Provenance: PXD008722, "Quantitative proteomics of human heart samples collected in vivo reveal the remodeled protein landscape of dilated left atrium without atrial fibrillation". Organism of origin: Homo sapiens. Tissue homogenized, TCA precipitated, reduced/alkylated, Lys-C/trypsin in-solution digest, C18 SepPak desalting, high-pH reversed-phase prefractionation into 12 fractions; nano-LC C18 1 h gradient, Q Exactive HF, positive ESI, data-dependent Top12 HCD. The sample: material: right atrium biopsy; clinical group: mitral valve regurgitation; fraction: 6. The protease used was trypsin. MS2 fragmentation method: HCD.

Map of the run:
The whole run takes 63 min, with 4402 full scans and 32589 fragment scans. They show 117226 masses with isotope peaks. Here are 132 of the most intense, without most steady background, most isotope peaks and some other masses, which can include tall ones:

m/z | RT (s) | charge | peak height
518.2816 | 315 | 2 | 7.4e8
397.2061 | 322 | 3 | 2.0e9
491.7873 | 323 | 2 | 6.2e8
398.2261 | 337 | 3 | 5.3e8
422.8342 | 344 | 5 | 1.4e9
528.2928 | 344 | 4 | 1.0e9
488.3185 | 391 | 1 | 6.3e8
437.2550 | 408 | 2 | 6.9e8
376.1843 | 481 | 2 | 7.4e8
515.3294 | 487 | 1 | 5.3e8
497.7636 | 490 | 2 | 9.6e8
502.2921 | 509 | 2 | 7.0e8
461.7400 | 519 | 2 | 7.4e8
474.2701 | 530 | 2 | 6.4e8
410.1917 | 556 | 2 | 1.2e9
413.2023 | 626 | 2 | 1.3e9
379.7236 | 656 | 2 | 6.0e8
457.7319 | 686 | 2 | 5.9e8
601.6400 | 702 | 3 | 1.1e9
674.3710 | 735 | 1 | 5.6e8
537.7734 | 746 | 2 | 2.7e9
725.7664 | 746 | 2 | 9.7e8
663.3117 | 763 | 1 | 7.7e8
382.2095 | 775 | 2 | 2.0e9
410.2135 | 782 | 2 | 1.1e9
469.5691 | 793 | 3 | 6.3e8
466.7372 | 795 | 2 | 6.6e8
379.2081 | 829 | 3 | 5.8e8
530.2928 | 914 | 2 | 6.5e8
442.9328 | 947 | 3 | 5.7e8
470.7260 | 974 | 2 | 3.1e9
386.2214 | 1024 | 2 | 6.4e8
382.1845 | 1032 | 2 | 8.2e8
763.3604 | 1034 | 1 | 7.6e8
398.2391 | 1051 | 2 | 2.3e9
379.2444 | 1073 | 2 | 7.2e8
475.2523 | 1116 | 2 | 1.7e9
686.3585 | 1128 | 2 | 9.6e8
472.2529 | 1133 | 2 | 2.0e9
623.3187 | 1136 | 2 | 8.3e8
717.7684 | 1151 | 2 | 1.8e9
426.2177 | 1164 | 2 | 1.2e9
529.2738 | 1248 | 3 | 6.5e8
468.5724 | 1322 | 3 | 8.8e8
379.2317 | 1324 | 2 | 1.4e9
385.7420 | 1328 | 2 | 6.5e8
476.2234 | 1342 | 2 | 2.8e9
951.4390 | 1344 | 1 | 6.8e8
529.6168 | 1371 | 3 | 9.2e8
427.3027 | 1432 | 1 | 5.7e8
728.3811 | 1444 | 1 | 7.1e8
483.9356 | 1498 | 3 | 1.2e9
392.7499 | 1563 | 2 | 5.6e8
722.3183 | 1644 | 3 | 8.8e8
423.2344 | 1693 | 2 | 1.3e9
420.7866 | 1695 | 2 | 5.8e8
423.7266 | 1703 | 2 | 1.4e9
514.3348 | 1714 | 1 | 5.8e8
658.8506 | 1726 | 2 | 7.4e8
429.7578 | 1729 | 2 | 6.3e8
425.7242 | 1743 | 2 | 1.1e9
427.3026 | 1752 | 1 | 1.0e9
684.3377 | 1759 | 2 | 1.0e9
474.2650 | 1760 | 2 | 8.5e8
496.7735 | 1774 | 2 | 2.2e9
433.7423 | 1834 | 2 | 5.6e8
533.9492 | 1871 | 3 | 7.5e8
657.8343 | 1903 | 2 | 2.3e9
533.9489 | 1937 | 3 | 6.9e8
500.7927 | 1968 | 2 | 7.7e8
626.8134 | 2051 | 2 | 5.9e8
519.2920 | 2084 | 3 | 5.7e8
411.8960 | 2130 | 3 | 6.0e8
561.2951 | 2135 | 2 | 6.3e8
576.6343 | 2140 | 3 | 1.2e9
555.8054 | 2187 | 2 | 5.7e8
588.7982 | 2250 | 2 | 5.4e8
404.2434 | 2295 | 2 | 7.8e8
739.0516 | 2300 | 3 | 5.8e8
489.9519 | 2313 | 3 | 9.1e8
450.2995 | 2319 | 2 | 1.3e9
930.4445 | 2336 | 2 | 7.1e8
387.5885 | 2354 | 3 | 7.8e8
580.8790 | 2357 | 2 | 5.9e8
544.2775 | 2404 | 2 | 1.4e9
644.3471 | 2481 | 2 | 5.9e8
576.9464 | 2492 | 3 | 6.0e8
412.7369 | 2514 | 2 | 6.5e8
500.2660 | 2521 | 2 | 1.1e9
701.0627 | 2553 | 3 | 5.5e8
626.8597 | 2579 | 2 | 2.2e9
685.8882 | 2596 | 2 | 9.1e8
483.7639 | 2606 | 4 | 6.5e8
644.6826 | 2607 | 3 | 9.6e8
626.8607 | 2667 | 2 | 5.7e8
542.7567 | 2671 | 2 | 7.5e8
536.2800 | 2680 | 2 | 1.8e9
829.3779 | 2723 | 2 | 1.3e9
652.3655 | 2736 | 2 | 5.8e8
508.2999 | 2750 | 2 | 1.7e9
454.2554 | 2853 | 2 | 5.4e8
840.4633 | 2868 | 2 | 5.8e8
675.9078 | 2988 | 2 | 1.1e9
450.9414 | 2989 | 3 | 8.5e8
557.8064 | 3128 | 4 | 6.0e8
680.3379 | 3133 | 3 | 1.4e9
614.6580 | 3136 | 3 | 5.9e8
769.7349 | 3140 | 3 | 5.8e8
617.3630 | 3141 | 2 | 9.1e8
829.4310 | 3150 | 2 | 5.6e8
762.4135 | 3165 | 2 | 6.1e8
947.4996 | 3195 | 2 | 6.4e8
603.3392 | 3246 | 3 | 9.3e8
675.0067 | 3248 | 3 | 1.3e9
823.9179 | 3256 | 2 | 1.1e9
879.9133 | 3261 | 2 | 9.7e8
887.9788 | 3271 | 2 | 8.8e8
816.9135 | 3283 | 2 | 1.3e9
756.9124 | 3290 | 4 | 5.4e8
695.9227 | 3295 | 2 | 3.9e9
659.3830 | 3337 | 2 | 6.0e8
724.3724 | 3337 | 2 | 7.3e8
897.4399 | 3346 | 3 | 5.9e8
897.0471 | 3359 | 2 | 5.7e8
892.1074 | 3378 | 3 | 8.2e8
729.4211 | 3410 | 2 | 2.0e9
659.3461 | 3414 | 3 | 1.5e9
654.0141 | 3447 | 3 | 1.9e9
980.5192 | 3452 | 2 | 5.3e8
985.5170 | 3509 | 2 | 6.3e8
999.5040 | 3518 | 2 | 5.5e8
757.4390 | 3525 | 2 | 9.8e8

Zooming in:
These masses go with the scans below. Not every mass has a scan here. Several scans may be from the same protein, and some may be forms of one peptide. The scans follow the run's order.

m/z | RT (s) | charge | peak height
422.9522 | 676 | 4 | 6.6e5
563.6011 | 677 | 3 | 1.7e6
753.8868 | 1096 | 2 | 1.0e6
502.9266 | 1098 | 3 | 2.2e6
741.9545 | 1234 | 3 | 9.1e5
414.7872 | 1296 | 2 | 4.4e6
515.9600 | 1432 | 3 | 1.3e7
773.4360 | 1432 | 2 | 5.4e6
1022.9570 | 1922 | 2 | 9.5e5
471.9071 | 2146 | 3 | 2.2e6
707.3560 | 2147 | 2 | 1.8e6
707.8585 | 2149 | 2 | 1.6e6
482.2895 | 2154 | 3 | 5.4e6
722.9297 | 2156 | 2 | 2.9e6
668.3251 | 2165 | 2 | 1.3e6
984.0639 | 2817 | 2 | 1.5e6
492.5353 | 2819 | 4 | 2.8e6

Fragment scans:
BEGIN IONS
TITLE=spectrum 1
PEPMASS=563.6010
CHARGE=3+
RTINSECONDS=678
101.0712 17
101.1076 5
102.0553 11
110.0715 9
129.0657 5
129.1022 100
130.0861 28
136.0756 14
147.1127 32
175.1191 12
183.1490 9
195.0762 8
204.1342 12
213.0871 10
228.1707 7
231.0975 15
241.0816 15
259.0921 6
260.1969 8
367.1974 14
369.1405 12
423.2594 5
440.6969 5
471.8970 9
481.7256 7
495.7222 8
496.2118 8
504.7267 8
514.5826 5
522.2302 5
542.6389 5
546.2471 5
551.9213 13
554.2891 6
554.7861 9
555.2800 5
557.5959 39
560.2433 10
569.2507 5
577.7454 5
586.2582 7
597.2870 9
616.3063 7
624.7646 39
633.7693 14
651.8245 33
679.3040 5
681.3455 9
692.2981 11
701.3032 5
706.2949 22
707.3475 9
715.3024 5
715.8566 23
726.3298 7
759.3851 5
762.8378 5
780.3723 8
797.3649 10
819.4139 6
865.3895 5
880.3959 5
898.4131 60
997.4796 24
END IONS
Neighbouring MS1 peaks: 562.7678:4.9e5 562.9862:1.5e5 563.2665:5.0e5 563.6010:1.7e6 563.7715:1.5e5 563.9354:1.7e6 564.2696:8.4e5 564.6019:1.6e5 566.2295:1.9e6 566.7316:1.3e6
Top candidate: EEQAQREHEEYLK - 99%
Protein: DDRGK domain-containing protein 1 (DDRGK1, Q96HY6)
Explained peaks: 147.1127 -> y1 +K, 260.1969 -> y2 +L, 423.2594 -> y3 +Y, 681.3455 -> y5 +EE, 616.3063 -> y9^2, 651.8245 -> y10^2 +A, 715.8566 -> y11^2 +Q, 780.3723 -> y12^2 +E, 259.0921 -> b2 +EE, 504.7267 -> b8^2, 569.2507 -> b9^2 +E, 633.7693 -> b10^2 +E, 715.3024 -> b11^2 +Y, 129.1022 -> y1-H2O, 130.0861 -> y1-NH3, 707.3475 -> y11-NH3^2, 241.0816 -> b2-H2O, 369.1405 -> b3-H2O, 495.7222 -> b8-H2O^2, 496.2118 -> b8-NH3^2, 560.2433 -> b9-H2O^2, 624.7646 -> b10-H2O^2, 706.2949 -> b11-H2O^2, 762.8378 -> b12-H2O^2, 102.0553 -> a1, 231.0975 -> a2, 557.5959 -> parent-H2O^3, 101.0712 -> immonium Q, 101.1076 -> immonium K, 110.0715 -> immonium H, 136.0756 -> immonium Y

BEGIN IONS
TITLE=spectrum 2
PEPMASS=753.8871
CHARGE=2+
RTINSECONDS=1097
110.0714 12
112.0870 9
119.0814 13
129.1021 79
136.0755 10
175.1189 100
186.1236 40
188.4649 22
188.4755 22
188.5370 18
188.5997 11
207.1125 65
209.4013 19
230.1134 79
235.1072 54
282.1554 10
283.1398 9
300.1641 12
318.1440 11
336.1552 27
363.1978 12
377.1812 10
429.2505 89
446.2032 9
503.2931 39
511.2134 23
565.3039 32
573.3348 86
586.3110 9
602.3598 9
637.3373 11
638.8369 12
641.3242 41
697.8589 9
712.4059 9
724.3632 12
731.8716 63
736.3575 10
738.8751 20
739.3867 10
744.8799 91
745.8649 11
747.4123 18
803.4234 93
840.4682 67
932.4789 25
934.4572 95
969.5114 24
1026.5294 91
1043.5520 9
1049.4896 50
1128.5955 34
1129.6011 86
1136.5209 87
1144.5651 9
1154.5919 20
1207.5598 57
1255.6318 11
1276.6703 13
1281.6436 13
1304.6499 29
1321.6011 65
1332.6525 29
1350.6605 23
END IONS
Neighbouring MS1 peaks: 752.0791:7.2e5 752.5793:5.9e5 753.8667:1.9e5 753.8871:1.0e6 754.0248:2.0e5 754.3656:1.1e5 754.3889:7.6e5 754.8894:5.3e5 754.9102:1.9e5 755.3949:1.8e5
Top candidate: SFTQGEGARPLSTR - 99%
Protein: Matrilin-2 (MATN2, O00339)
Explained peaks: 175.1189 -> y1 +R, 363.1978 -> y3 +ST, 573.3348 -> y5 +PL, 429.2505 -> y8^2 +GAR, 1043.5520 -> y10 +GE, 586.3110 -> y11^2 +Q, 235.1072 -> b2 +SF, 336.1552 -> b3 +T, 1144.5651 -> b11, 1332.6525 -> b13 +ST, 712.4059 -> y6-NH3, 840.4682 -> y8-NH3, 969.5114 -> y9-NH3, 1026.5294 -> y10-NH3, 1154.5919 -> y11-NH3, 1255.6318 -> y12-NH3, 318.1440 -> b3-H2O, 446.2032 -> b4-H2O, 207.1125 -> a2, 1304.6499 -> a13, 744.8799 -> parent-H2O^2, 377.1812 -> internal FTQ, 112.0870 -> immonium R-NH3

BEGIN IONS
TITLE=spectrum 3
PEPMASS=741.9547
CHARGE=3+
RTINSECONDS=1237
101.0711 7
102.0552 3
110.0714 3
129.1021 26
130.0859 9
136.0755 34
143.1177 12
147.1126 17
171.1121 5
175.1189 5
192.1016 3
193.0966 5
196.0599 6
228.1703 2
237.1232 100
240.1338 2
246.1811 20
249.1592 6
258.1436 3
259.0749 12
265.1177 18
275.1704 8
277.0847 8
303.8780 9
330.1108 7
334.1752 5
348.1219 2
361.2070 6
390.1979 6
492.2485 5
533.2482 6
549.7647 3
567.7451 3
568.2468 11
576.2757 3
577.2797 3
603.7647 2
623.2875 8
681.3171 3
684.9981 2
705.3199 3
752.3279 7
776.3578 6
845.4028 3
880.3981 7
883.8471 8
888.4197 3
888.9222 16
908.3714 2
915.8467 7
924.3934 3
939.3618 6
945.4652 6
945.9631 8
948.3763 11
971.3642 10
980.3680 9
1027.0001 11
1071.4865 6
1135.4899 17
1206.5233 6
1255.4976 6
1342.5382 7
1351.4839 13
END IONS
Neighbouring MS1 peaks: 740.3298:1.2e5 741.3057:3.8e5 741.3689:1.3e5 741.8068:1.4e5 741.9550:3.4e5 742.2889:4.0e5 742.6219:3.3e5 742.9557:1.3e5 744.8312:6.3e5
Top candidate: TYEGM(ox)M(ox)HSSC(cam)QQEMMDVK - 99%
Protein: Acyl-protein thioesterase 1 (LYPLA1, O75608)
Explained peaks: 147.1126 -> y1 +K, 246.1811 -> y2 +V, 361.2070 -> y3 +D, 492.2485 -> y4 +M, 623.2875 -> y5 +M, 752.3279 -> y6 +E, 1255.4976 -> y10, 1342.5382 -> y11 +S, 915.8467 -> y15^2, 980.3680 -> y16^2 +E, 265.1177 -> b2 +TY, 129.1021 -> y1-H2O, 130.0859 -> y1-NH3, 228.1703 -> y2-H2O, 883.8471 -> y15-CH4SO^2, 948.3763 -> y16-CH4SO^2, 971.3642 -> y16-H2O^2, 237.1232 -> a2, 101.0711 -> immonium Q, 102.0552 -> immonium E, 110.0714 -> immonium H, 136.0755 -> immonium Y

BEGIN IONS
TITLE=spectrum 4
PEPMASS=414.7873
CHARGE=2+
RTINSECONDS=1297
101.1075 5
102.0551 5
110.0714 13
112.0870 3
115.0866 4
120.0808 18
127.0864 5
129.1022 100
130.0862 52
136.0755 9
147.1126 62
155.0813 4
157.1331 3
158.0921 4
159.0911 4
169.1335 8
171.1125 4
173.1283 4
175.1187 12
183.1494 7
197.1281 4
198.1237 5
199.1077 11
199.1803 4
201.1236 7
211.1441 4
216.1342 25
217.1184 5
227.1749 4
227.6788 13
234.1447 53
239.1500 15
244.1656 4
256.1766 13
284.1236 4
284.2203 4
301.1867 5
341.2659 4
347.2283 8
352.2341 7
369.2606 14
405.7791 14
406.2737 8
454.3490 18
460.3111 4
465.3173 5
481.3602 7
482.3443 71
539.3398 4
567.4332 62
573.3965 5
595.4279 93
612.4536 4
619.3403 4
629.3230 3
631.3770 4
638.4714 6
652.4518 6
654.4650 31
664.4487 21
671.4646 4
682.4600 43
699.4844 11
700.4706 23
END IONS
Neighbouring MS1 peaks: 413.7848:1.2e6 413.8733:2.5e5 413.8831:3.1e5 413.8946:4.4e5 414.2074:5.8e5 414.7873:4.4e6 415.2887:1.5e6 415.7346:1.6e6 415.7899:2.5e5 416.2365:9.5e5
Top candidate: VRLLLSK - 99%
Protein: Small ribosomal subunit protein eS6 (RPS6, P62753)
Explained peaks: 147.1126 -> y1 +K, 234.1447 -> y2 +S, 347.2283 -> y3 +L, 460.3111 -> y4 +L, 573.3965 -> y5 +L, 256.1766 -> b2 +VR, 369.2606 -> b3 +L, 482.3443 -> b4 +L, 595.4279 -> b5 +L, 682.4600 -> b6 +S, 129.1022 -> y1-H2O, 130.0862 -> y1-NH3, 216.1342 -> y2-H2O, 217.1184 -> y2-NH3, 239.1500 -> b2-NH3, 352.2341 -> b3-NH3, 465.3173 -> b4-NH3, 664.4487 -> b6-H2O, 341.2659 -> a3, 454.3490 -> a4, 567.4332 -> a5, 654.4650 -> a6, 405.7791 -> parent-H2O^2, 406.2737 -> parent-NH3^2, 173.1283 -> internal LS-CO, 199.1803 -> internal LL-CO, 201.1236 -> internal LS, 227.1749 -> internal LL, 101.1075 -> immonium K, 112.0870 -> immonium R-NH3

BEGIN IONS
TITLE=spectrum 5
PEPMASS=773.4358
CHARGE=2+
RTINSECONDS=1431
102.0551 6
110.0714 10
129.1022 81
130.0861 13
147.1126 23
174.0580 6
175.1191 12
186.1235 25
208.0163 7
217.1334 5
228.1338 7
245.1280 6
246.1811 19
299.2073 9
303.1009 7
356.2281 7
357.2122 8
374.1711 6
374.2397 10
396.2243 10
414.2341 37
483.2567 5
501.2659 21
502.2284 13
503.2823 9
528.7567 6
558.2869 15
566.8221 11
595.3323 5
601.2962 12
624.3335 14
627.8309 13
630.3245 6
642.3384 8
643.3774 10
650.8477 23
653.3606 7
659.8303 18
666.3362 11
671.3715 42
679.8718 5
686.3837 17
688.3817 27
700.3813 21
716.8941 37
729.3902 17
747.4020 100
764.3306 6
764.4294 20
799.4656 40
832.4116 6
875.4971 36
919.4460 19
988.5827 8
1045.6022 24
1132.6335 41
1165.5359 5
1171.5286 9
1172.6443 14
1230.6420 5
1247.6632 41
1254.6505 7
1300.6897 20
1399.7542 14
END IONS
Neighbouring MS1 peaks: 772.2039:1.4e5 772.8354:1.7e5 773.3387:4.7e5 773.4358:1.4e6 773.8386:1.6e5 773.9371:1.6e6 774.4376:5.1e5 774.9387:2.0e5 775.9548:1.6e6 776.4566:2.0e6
Top candidate: LGKDSGLKPFEQVK - 99%
Protein: Long-chain-fatty-acid--CoA ligase 1 (ACSL1, P33121)
Explained peaks: 147.1126 -> y1 +K, 246.1811 -> y2 +V, 374.2397 -> y3 +Q, 503.2823 -> y4 +E, 747.4020 -> y6 +PF, 875.4971 -> y7 +K, 988.5827 -> y8 +L, 1045.6022 -> y9 +G, 1132.6335 -> y10 +S, 566.8221 -> y10^2, 1247.6632 -> y11 +D, 624.3335 -> y11^2, 688.3817 -> y12^2 +K, 716.8941 -> y13^2 +G, 299.2073 -> b3 +LGK, 414.2341 -> b4 +D, 501.2659 -> b5 +S, 558.2869 -> b6 +G, 671.3715 -> b7 +L, 799.4656 -> b8 +K, 1300.6897 -> b12, 650.8477 -> b12^2, 1399.7542 -> b13 +V, 700.3813 -> b13^2, 129.1022 -> y1-H2O, 130.0861 -> y1-NH3, 356.2281 -> y3-H2O, 357.2122 -> y3-NH3, 729.3902 -> y6-H2O, 1230.6420 -> y11-NH3, 679.8718 -> y12-NH3^2, 396.2243 -> b4-H2O, 483.2567 -> b5-H2O, 653.3606 -> b7-H2O, 642.3384 -> b12-NH3^2, 643.3774 -> a7, 764.4294 -> parent-H2O^2, 186.1235 -> internal GK, 217.1334 -> internal PF-CO, 228.1338 -> internal QV, 245.1280 -> internal PF, 374.1711 -> internal PFE, 502.2284 -> internal PFEQ, 601.2962 -> internal PFEQV, 102.0551 -> immonium E

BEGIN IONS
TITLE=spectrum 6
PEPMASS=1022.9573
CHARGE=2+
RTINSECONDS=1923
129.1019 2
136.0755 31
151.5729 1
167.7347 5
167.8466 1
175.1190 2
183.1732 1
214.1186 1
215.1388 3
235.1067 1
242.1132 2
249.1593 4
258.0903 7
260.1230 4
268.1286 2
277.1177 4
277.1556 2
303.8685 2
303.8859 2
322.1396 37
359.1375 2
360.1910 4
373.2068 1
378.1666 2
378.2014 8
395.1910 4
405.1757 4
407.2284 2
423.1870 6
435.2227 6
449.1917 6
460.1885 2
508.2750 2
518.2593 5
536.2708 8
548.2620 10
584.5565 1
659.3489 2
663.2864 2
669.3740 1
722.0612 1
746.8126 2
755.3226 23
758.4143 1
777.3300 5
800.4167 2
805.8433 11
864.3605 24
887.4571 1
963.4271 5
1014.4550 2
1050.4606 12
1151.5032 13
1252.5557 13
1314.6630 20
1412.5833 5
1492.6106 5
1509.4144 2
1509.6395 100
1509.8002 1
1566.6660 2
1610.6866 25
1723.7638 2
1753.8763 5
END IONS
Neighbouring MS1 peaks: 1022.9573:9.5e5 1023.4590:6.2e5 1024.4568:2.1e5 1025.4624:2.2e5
Top candidate: SAYITPC(cam)TTSVSNDVC(cam)NR - 99%
Protein: GDNF family receptor alpha-1 (GFRA1, P56159)
Explained peaks: 175.1190 -> y1 +R, 449.1917 -> y3 +C(cam)N, 548.2620 -> y4 +V, 663.2864 -> y5 +D, 777.3300 -> y6 +N, 864.3605 -> y7 +S, 963.4271 -> y8 +V, 1050.4606 -> y9 +S, 1151.5032 -> y10 +T, 1252.5557 -> y11 +T, 1412.5833 -> y12 +C(cam), 1509.6395 -> y13 +P, 755.3226 -> y13^2, 1610.6866 -> y14 +T, 805.8433 -> y14^2, 1723.7638 -> y15 +I, 322.1396 -> b3 +SAY, 435.2227 -> b4 +I, 536.2708 -> b5 +T, 1492.6106 -> y13-NH3, 746.8126 -> y13-NH3^2, 518.2593 -> b5-H2O, 407.2284 -> a4, 508.2750 -> a5, 215.1388 -> internal IT, 235.1067 -> internal AY, 249.1593 -> internal YI-CO, 258.0903 -> internal PC(cam), 277.1556 -> internal YI, 359.1375 -> internal TPC(cam), 360.1910 -> internal YIT-H2O, 378.2014 -> internal YIT, 460.1885 -> internal TPC(cam)T, 136.0755 -> immonium Y

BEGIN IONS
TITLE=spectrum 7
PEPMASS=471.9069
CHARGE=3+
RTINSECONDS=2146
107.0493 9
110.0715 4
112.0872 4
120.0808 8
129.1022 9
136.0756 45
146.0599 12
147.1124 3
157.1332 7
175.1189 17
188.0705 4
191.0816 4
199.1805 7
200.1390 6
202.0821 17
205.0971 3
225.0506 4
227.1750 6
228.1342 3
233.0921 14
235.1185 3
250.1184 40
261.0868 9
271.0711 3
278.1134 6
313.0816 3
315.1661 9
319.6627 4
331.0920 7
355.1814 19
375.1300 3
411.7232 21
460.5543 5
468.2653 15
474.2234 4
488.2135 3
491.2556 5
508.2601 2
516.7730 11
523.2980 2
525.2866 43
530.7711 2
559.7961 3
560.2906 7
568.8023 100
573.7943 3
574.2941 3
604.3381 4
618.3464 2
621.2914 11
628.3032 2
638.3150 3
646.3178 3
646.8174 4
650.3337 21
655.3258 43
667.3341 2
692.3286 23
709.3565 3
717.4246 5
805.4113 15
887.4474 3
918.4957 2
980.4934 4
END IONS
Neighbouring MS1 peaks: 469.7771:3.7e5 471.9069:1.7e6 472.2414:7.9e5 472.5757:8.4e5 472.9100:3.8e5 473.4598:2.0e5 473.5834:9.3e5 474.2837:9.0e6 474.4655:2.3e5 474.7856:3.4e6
Top candidate: NYSNLLAFC(cam)RR - 99%
Protein: Metaxin-2 (MTX2, O75431)
Explained peaks: 175.1189 -> y1 +R, 638.3150 -> y4 +FC(cam)R, 319.6627 -> y4^2, 709.3565 -> y5 +A, 355.1814 -> y5^2, 411.7232 -> y6^2 +L, 468.2653 -> y7^2 +L, 525.2866 -> y8^2 +N, 568.8023 -> y9^2 +S, 650.3337 -> y10^2 +Y, 278.1134 -> b2 +NY, 474.2234 -> y3-NH3, 621.2914 -> y4-NH3, 692.3286 -> y5-NH3, 805.4113 -> y6-NH3, 918.4957 -> y7-NH3, 516.7730 -> y8-NH3^2, 559.7961 -> y9-H2O^2, 560.2906 -> y9-NH3^2, 261.0868 -> b2-NH3, 250.1184 -> a2, 199.1805 -> internal LL-CO, 200.1390 -> internal NL-CO, 202.0821 -> internal SN, 227.1750 -> internal LL, 228.1342 -> internal NL, 315.1661 -> internal SNL, 112.0872 -> immonium R-NH3, 120.0808 -> immonium F, 136.0756 -> immonium Y

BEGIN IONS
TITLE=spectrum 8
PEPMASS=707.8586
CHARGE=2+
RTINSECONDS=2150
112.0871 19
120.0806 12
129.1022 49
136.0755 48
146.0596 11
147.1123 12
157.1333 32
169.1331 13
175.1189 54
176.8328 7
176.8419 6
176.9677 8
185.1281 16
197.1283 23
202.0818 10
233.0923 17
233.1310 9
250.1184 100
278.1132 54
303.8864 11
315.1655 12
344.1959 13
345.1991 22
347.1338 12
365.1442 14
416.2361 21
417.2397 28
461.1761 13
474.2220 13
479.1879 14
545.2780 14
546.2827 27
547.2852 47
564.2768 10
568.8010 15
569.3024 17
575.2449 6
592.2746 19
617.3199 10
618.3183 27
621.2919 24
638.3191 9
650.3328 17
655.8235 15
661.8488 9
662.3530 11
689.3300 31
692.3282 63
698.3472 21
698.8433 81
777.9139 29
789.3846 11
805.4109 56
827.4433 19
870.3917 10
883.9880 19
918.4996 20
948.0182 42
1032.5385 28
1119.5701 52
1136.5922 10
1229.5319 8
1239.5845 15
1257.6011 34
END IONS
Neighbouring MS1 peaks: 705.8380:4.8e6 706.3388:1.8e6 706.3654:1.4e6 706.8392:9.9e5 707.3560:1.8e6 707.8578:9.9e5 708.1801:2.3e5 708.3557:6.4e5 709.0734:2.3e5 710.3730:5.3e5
Top candidate: NYSNLLAFC(cam)RR picked at isotope +1 - 99%
Protein: Metaxin-2 (MTX2, O75431)
Explained peaks: 175.1189 -> y1 +R, 638.3191 -> y4 +FC(cam)R, 1136.5922 -> y9, 568.8010 -> y9^2, 650.3328 -> y10^2 +Y, 278.1132 -> b2 +NY, 365.1442 -> b3 +S, 479.1879 -> b4 +N, 592.2746 -> b5 +L, 1239.5845 -> b10, 474.2220 -> y3-NH3, 621.2919 -> y4-NH3, 692.3282 -> y5-NH3, 805.4109 -> y6-NH3, 918.4996 -> y7-NH3, 1032.5385 -> y8-NH3, 1119.5701 -> y9-NH3, 347.1338 -> b3-H2O, 461.1761 -> b4-H2O, 575.2449 -> b5-NH3, 250.1184 -> a2, 564.2768 -> a5, 698.3472 -> parent-H2O^2, 698.8433 -> parent-NH3^2, 157.1333 -> internal LA-CO, 185.1281 -> internal LA, 202.0818 -> internal SN, 315.1655 -> internal SNL, 112.0871 -> immonium R-NH3, 120.0806 -> immonium F, 136.0755 -> immonium Y, 569.3024 -> y9^2+i

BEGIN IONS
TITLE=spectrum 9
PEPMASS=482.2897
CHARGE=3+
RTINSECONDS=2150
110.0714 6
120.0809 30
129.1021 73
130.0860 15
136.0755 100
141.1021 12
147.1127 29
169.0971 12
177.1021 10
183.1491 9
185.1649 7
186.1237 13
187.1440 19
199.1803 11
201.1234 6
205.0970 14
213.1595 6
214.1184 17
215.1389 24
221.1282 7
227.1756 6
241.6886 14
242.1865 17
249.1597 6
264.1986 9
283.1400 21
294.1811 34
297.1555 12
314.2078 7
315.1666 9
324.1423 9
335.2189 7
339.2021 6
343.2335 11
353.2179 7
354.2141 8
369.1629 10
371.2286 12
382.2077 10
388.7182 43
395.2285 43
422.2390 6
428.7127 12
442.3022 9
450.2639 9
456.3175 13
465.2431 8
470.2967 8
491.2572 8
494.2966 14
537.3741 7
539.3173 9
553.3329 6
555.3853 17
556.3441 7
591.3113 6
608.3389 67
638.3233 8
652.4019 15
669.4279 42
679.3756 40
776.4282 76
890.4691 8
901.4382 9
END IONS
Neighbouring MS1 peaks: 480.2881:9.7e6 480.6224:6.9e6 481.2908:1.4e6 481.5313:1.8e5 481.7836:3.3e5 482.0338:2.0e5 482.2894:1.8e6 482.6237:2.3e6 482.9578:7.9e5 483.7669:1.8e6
Top candidate: LKTLVNPANVTFK - 99%
Protein: Acyl-protein thioesterase 1 (LYPLA1, O75608)
Explained peaks: 147.1127 -> y1 +K, 294.1811 -> y2 +F, 395.2285 -> y3 +T, 494.2966 -> y4 +V, 608.3389 -> y5 +N, 679.3756 -> y6 +A, 776.4282 -> y7 +P, 388.7182 -> y7^2, 890.4691 -> y8 +N, 242.1865 -> b2 +LK, 343.2335 -> b3 +T, 456.3175 -> b4 +L, 555.3853 -> b5 +V, 669.4279 -> b6 +N, 335.2189 -> b6^2, 129.1021 -> y1-H2O, 130.0860 -> y1-NH3, 591.3113 -> y5-NH3, 537.3741 -> b5-H2O, 652.4019 -> b6-NH3, 141.1021 -> internal PA-CO, 169.0971 -> internal PA, 185.1649 -> internal LV-CO, 186.1237 -> internal VN-CO, 187.1440 -> internal TL-CO, 201.1234 -> internal VT, 213.1595 -> internal LV, 214.1184 -> internal VN, 215.1389 -> internal TL, 283.1400 -> internal NPA, 297.1555 -> internal NVT-H2O, 314.2078 -> internal TLV, 315.1666 -> internal NVT, 382.2077 -> internal VNPA, 442.3022 -> internal KTLV, 120.0809 -> immonium F

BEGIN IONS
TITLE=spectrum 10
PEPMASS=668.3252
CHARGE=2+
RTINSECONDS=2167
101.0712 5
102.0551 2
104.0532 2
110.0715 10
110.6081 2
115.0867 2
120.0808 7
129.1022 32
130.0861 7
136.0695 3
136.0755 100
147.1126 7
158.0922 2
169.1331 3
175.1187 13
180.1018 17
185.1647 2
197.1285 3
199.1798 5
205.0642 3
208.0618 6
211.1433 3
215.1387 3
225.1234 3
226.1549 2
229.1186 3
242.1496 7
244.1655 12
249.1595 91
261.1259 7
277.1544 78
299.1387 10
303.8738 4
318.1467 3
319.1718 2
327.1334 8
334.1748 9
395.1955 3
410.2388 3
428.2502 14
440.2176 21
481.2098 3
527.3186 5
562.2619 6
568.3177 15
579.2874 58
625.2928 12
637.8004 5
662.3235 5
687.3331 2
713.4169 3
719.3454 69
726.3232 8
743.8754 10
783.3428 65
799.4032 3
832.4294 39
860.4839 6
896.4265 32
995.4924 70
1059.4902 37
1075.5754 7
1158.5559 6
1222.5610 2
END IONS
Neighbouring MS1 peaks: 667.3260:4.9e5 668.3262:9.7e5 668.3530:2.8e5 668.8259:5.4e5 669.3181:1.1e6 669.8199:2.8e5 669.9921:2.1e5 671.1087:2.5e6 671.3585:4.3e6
Top candidate: LYYLGM(ox)PYGSR - 99%
Protein: Dipeptidyl peptidase 9 (DPP9, Q86TI2)
Explained peaks: 175.1187 -> y1 +R, 319.1718 -> y3 +GS, 579.2874 -> y5 +PY, 726.3232 -> y6 +M(ox), 783.3428 -> y7 +G, 896.4265 -> y8 +L, 1059.4902 -> y9 +Y, 1222.5610 -> y10 +Y, 277.1544 -> b2 +LY, 440.2176 -> b3 +Y, 158.0922 -> y1-NH3, 562.2619 -> y5-NH3, 662.3235 -> y6-CH4SO, 719.3454 -> y7-CH4SO, 832.4294 -> y8-CH4SO, 995.4924 -> y9-CH4SO, 1158.5559 -> y10-CH4SO, 249.1595 -> a2, 205.0642 -> internal GM(ox), 299.1387 -> internal YY-CO, 318.1467 -> internal LGM(ox), 327.1334 -> internal YY, 334.1748 -> internal YLG, 481.2098 -> internal YLGM(ox), 104.0532 -> immonium M, 136.0755 -> immonium Y

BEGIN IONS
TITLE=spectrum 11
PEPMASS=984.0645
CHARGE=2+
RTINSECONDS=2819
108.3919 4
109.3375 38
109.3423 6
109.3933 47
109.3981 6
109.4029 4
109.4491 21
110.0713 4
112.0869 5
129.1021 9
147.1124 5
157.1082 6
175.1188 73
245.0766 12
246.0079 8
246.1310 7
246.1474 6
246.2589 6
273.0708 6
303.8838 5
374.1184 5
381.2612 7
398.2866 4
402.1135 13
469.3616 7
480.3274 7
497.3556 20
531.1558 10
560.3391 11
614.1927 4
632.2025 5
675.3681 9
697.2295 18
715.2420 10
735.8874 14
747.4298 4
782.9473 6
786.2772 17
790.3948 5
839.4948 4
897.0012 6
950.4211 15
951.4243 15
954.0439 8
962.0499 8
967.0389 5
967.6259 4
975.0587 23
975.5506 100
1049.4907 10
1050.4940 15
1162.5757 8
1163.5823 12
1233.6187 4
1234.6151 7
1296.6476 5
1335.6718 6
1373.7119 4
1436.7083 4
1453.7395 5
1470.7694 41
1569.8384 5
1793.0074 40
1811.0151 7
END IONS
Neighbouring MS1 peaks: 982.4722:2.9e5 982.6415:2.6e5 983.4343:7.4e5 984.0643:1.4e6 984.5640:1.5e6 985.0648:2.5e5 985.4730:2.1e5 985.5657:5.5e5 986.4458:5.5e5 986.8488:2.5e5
Top candidate: RLKVPPAINQFTQALDR - 98%
Protein: Large ribosomal subunit protein eL8 (RPL7A, P62424)
Explained peaks: 175.1188 -> y1 +R, 1373.7119 -> y12, 1470.7694 -> y13 +P, 735.8874 -> y13^2, 1569.8384 -> y14 +V, 1811.0151 -> y16 +LK, 398.2866 -> b3 +RLK, 497.3556 -> b4 +V, 747.4298 -> b13^2, 782.9473 -> b14^2 +A, 839.4948 -> b15^2 +L, 1793.0074 -> b16 +D, 897.0012 -> b16^2, 157.1082 -> y1-H2O, 1453.7395 -> y13-NH3, 381.2612 -> b3-NH3, 480.3274 -> b4-NH3, 469.3616 -> a4, 975.0587 -> parent-H2O^2, 975.5506 -> parent-NH3^2, 112.0869 -> immonium R-NH3

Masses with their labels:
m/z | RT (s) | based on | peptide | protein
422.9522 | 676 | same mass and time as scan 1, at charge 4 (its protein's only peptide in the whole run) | EEQAQREHEEYLK | DDRGK1 (rests on one peptide)
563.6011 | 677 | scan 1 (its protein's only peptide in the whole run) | EEQAQREHEEYLK | DDRGK1 (rests on one peptide)
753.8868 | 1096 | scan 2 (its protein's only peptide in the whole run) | SFTQGEGARPLSTR | MATN2 (rests on one peptide)
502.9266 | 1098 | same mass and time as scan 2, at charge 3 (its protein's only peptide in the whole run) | SFTQGEGARPLSTR | MATN2 (rests on one peptide)
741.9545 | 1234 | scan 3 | TYEGM(ox)M(ox)HSSC(cam)QQEMMDVK | LYPLA1
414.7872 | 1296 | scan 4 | VRLLLSK | RPS6
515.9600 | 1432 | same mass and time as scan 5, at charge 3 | LGKDSGLKPFEQVK | ACSL1
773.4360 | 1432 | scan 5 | LGKDSGLKPFEQVK | ACSL1
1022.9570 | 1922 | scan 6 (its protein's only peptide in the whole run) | SAYITPC(cam)TTSVSNDVC(cam)NR | GFRA1 (rests on one peptide)
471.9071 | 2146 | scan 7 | NYSNLLAFC(cam)RR | MTX2
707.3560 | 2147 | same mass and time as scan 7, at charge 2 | NYSNLLAFC(cam)RR | MTX2
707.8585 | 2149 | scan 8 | NYSNLLAFC(cam)RR picked at isotope +1 | MTX2
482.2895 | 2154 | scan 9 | LKTLVNPANVTFK | LYPLA1
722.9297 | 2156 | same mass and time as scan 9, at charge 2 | LKTLVNPANVTFK | LYPLA1
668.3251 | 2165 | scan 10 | LYYLGM(ox)PYGSR | DPP9
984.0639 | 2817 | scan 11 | RLKVPPAINQFTQALDR | RPL7A
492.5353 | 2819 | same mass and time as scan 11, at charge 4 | RLKVPPAINQFTQALDR | RPL7A

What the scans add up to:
- Scans 3 and 9: 2 peptides of Acyl-protein thioesterase 1 (LYPLA1, O75608). These scans cover residues 189-219 of its 230 residues.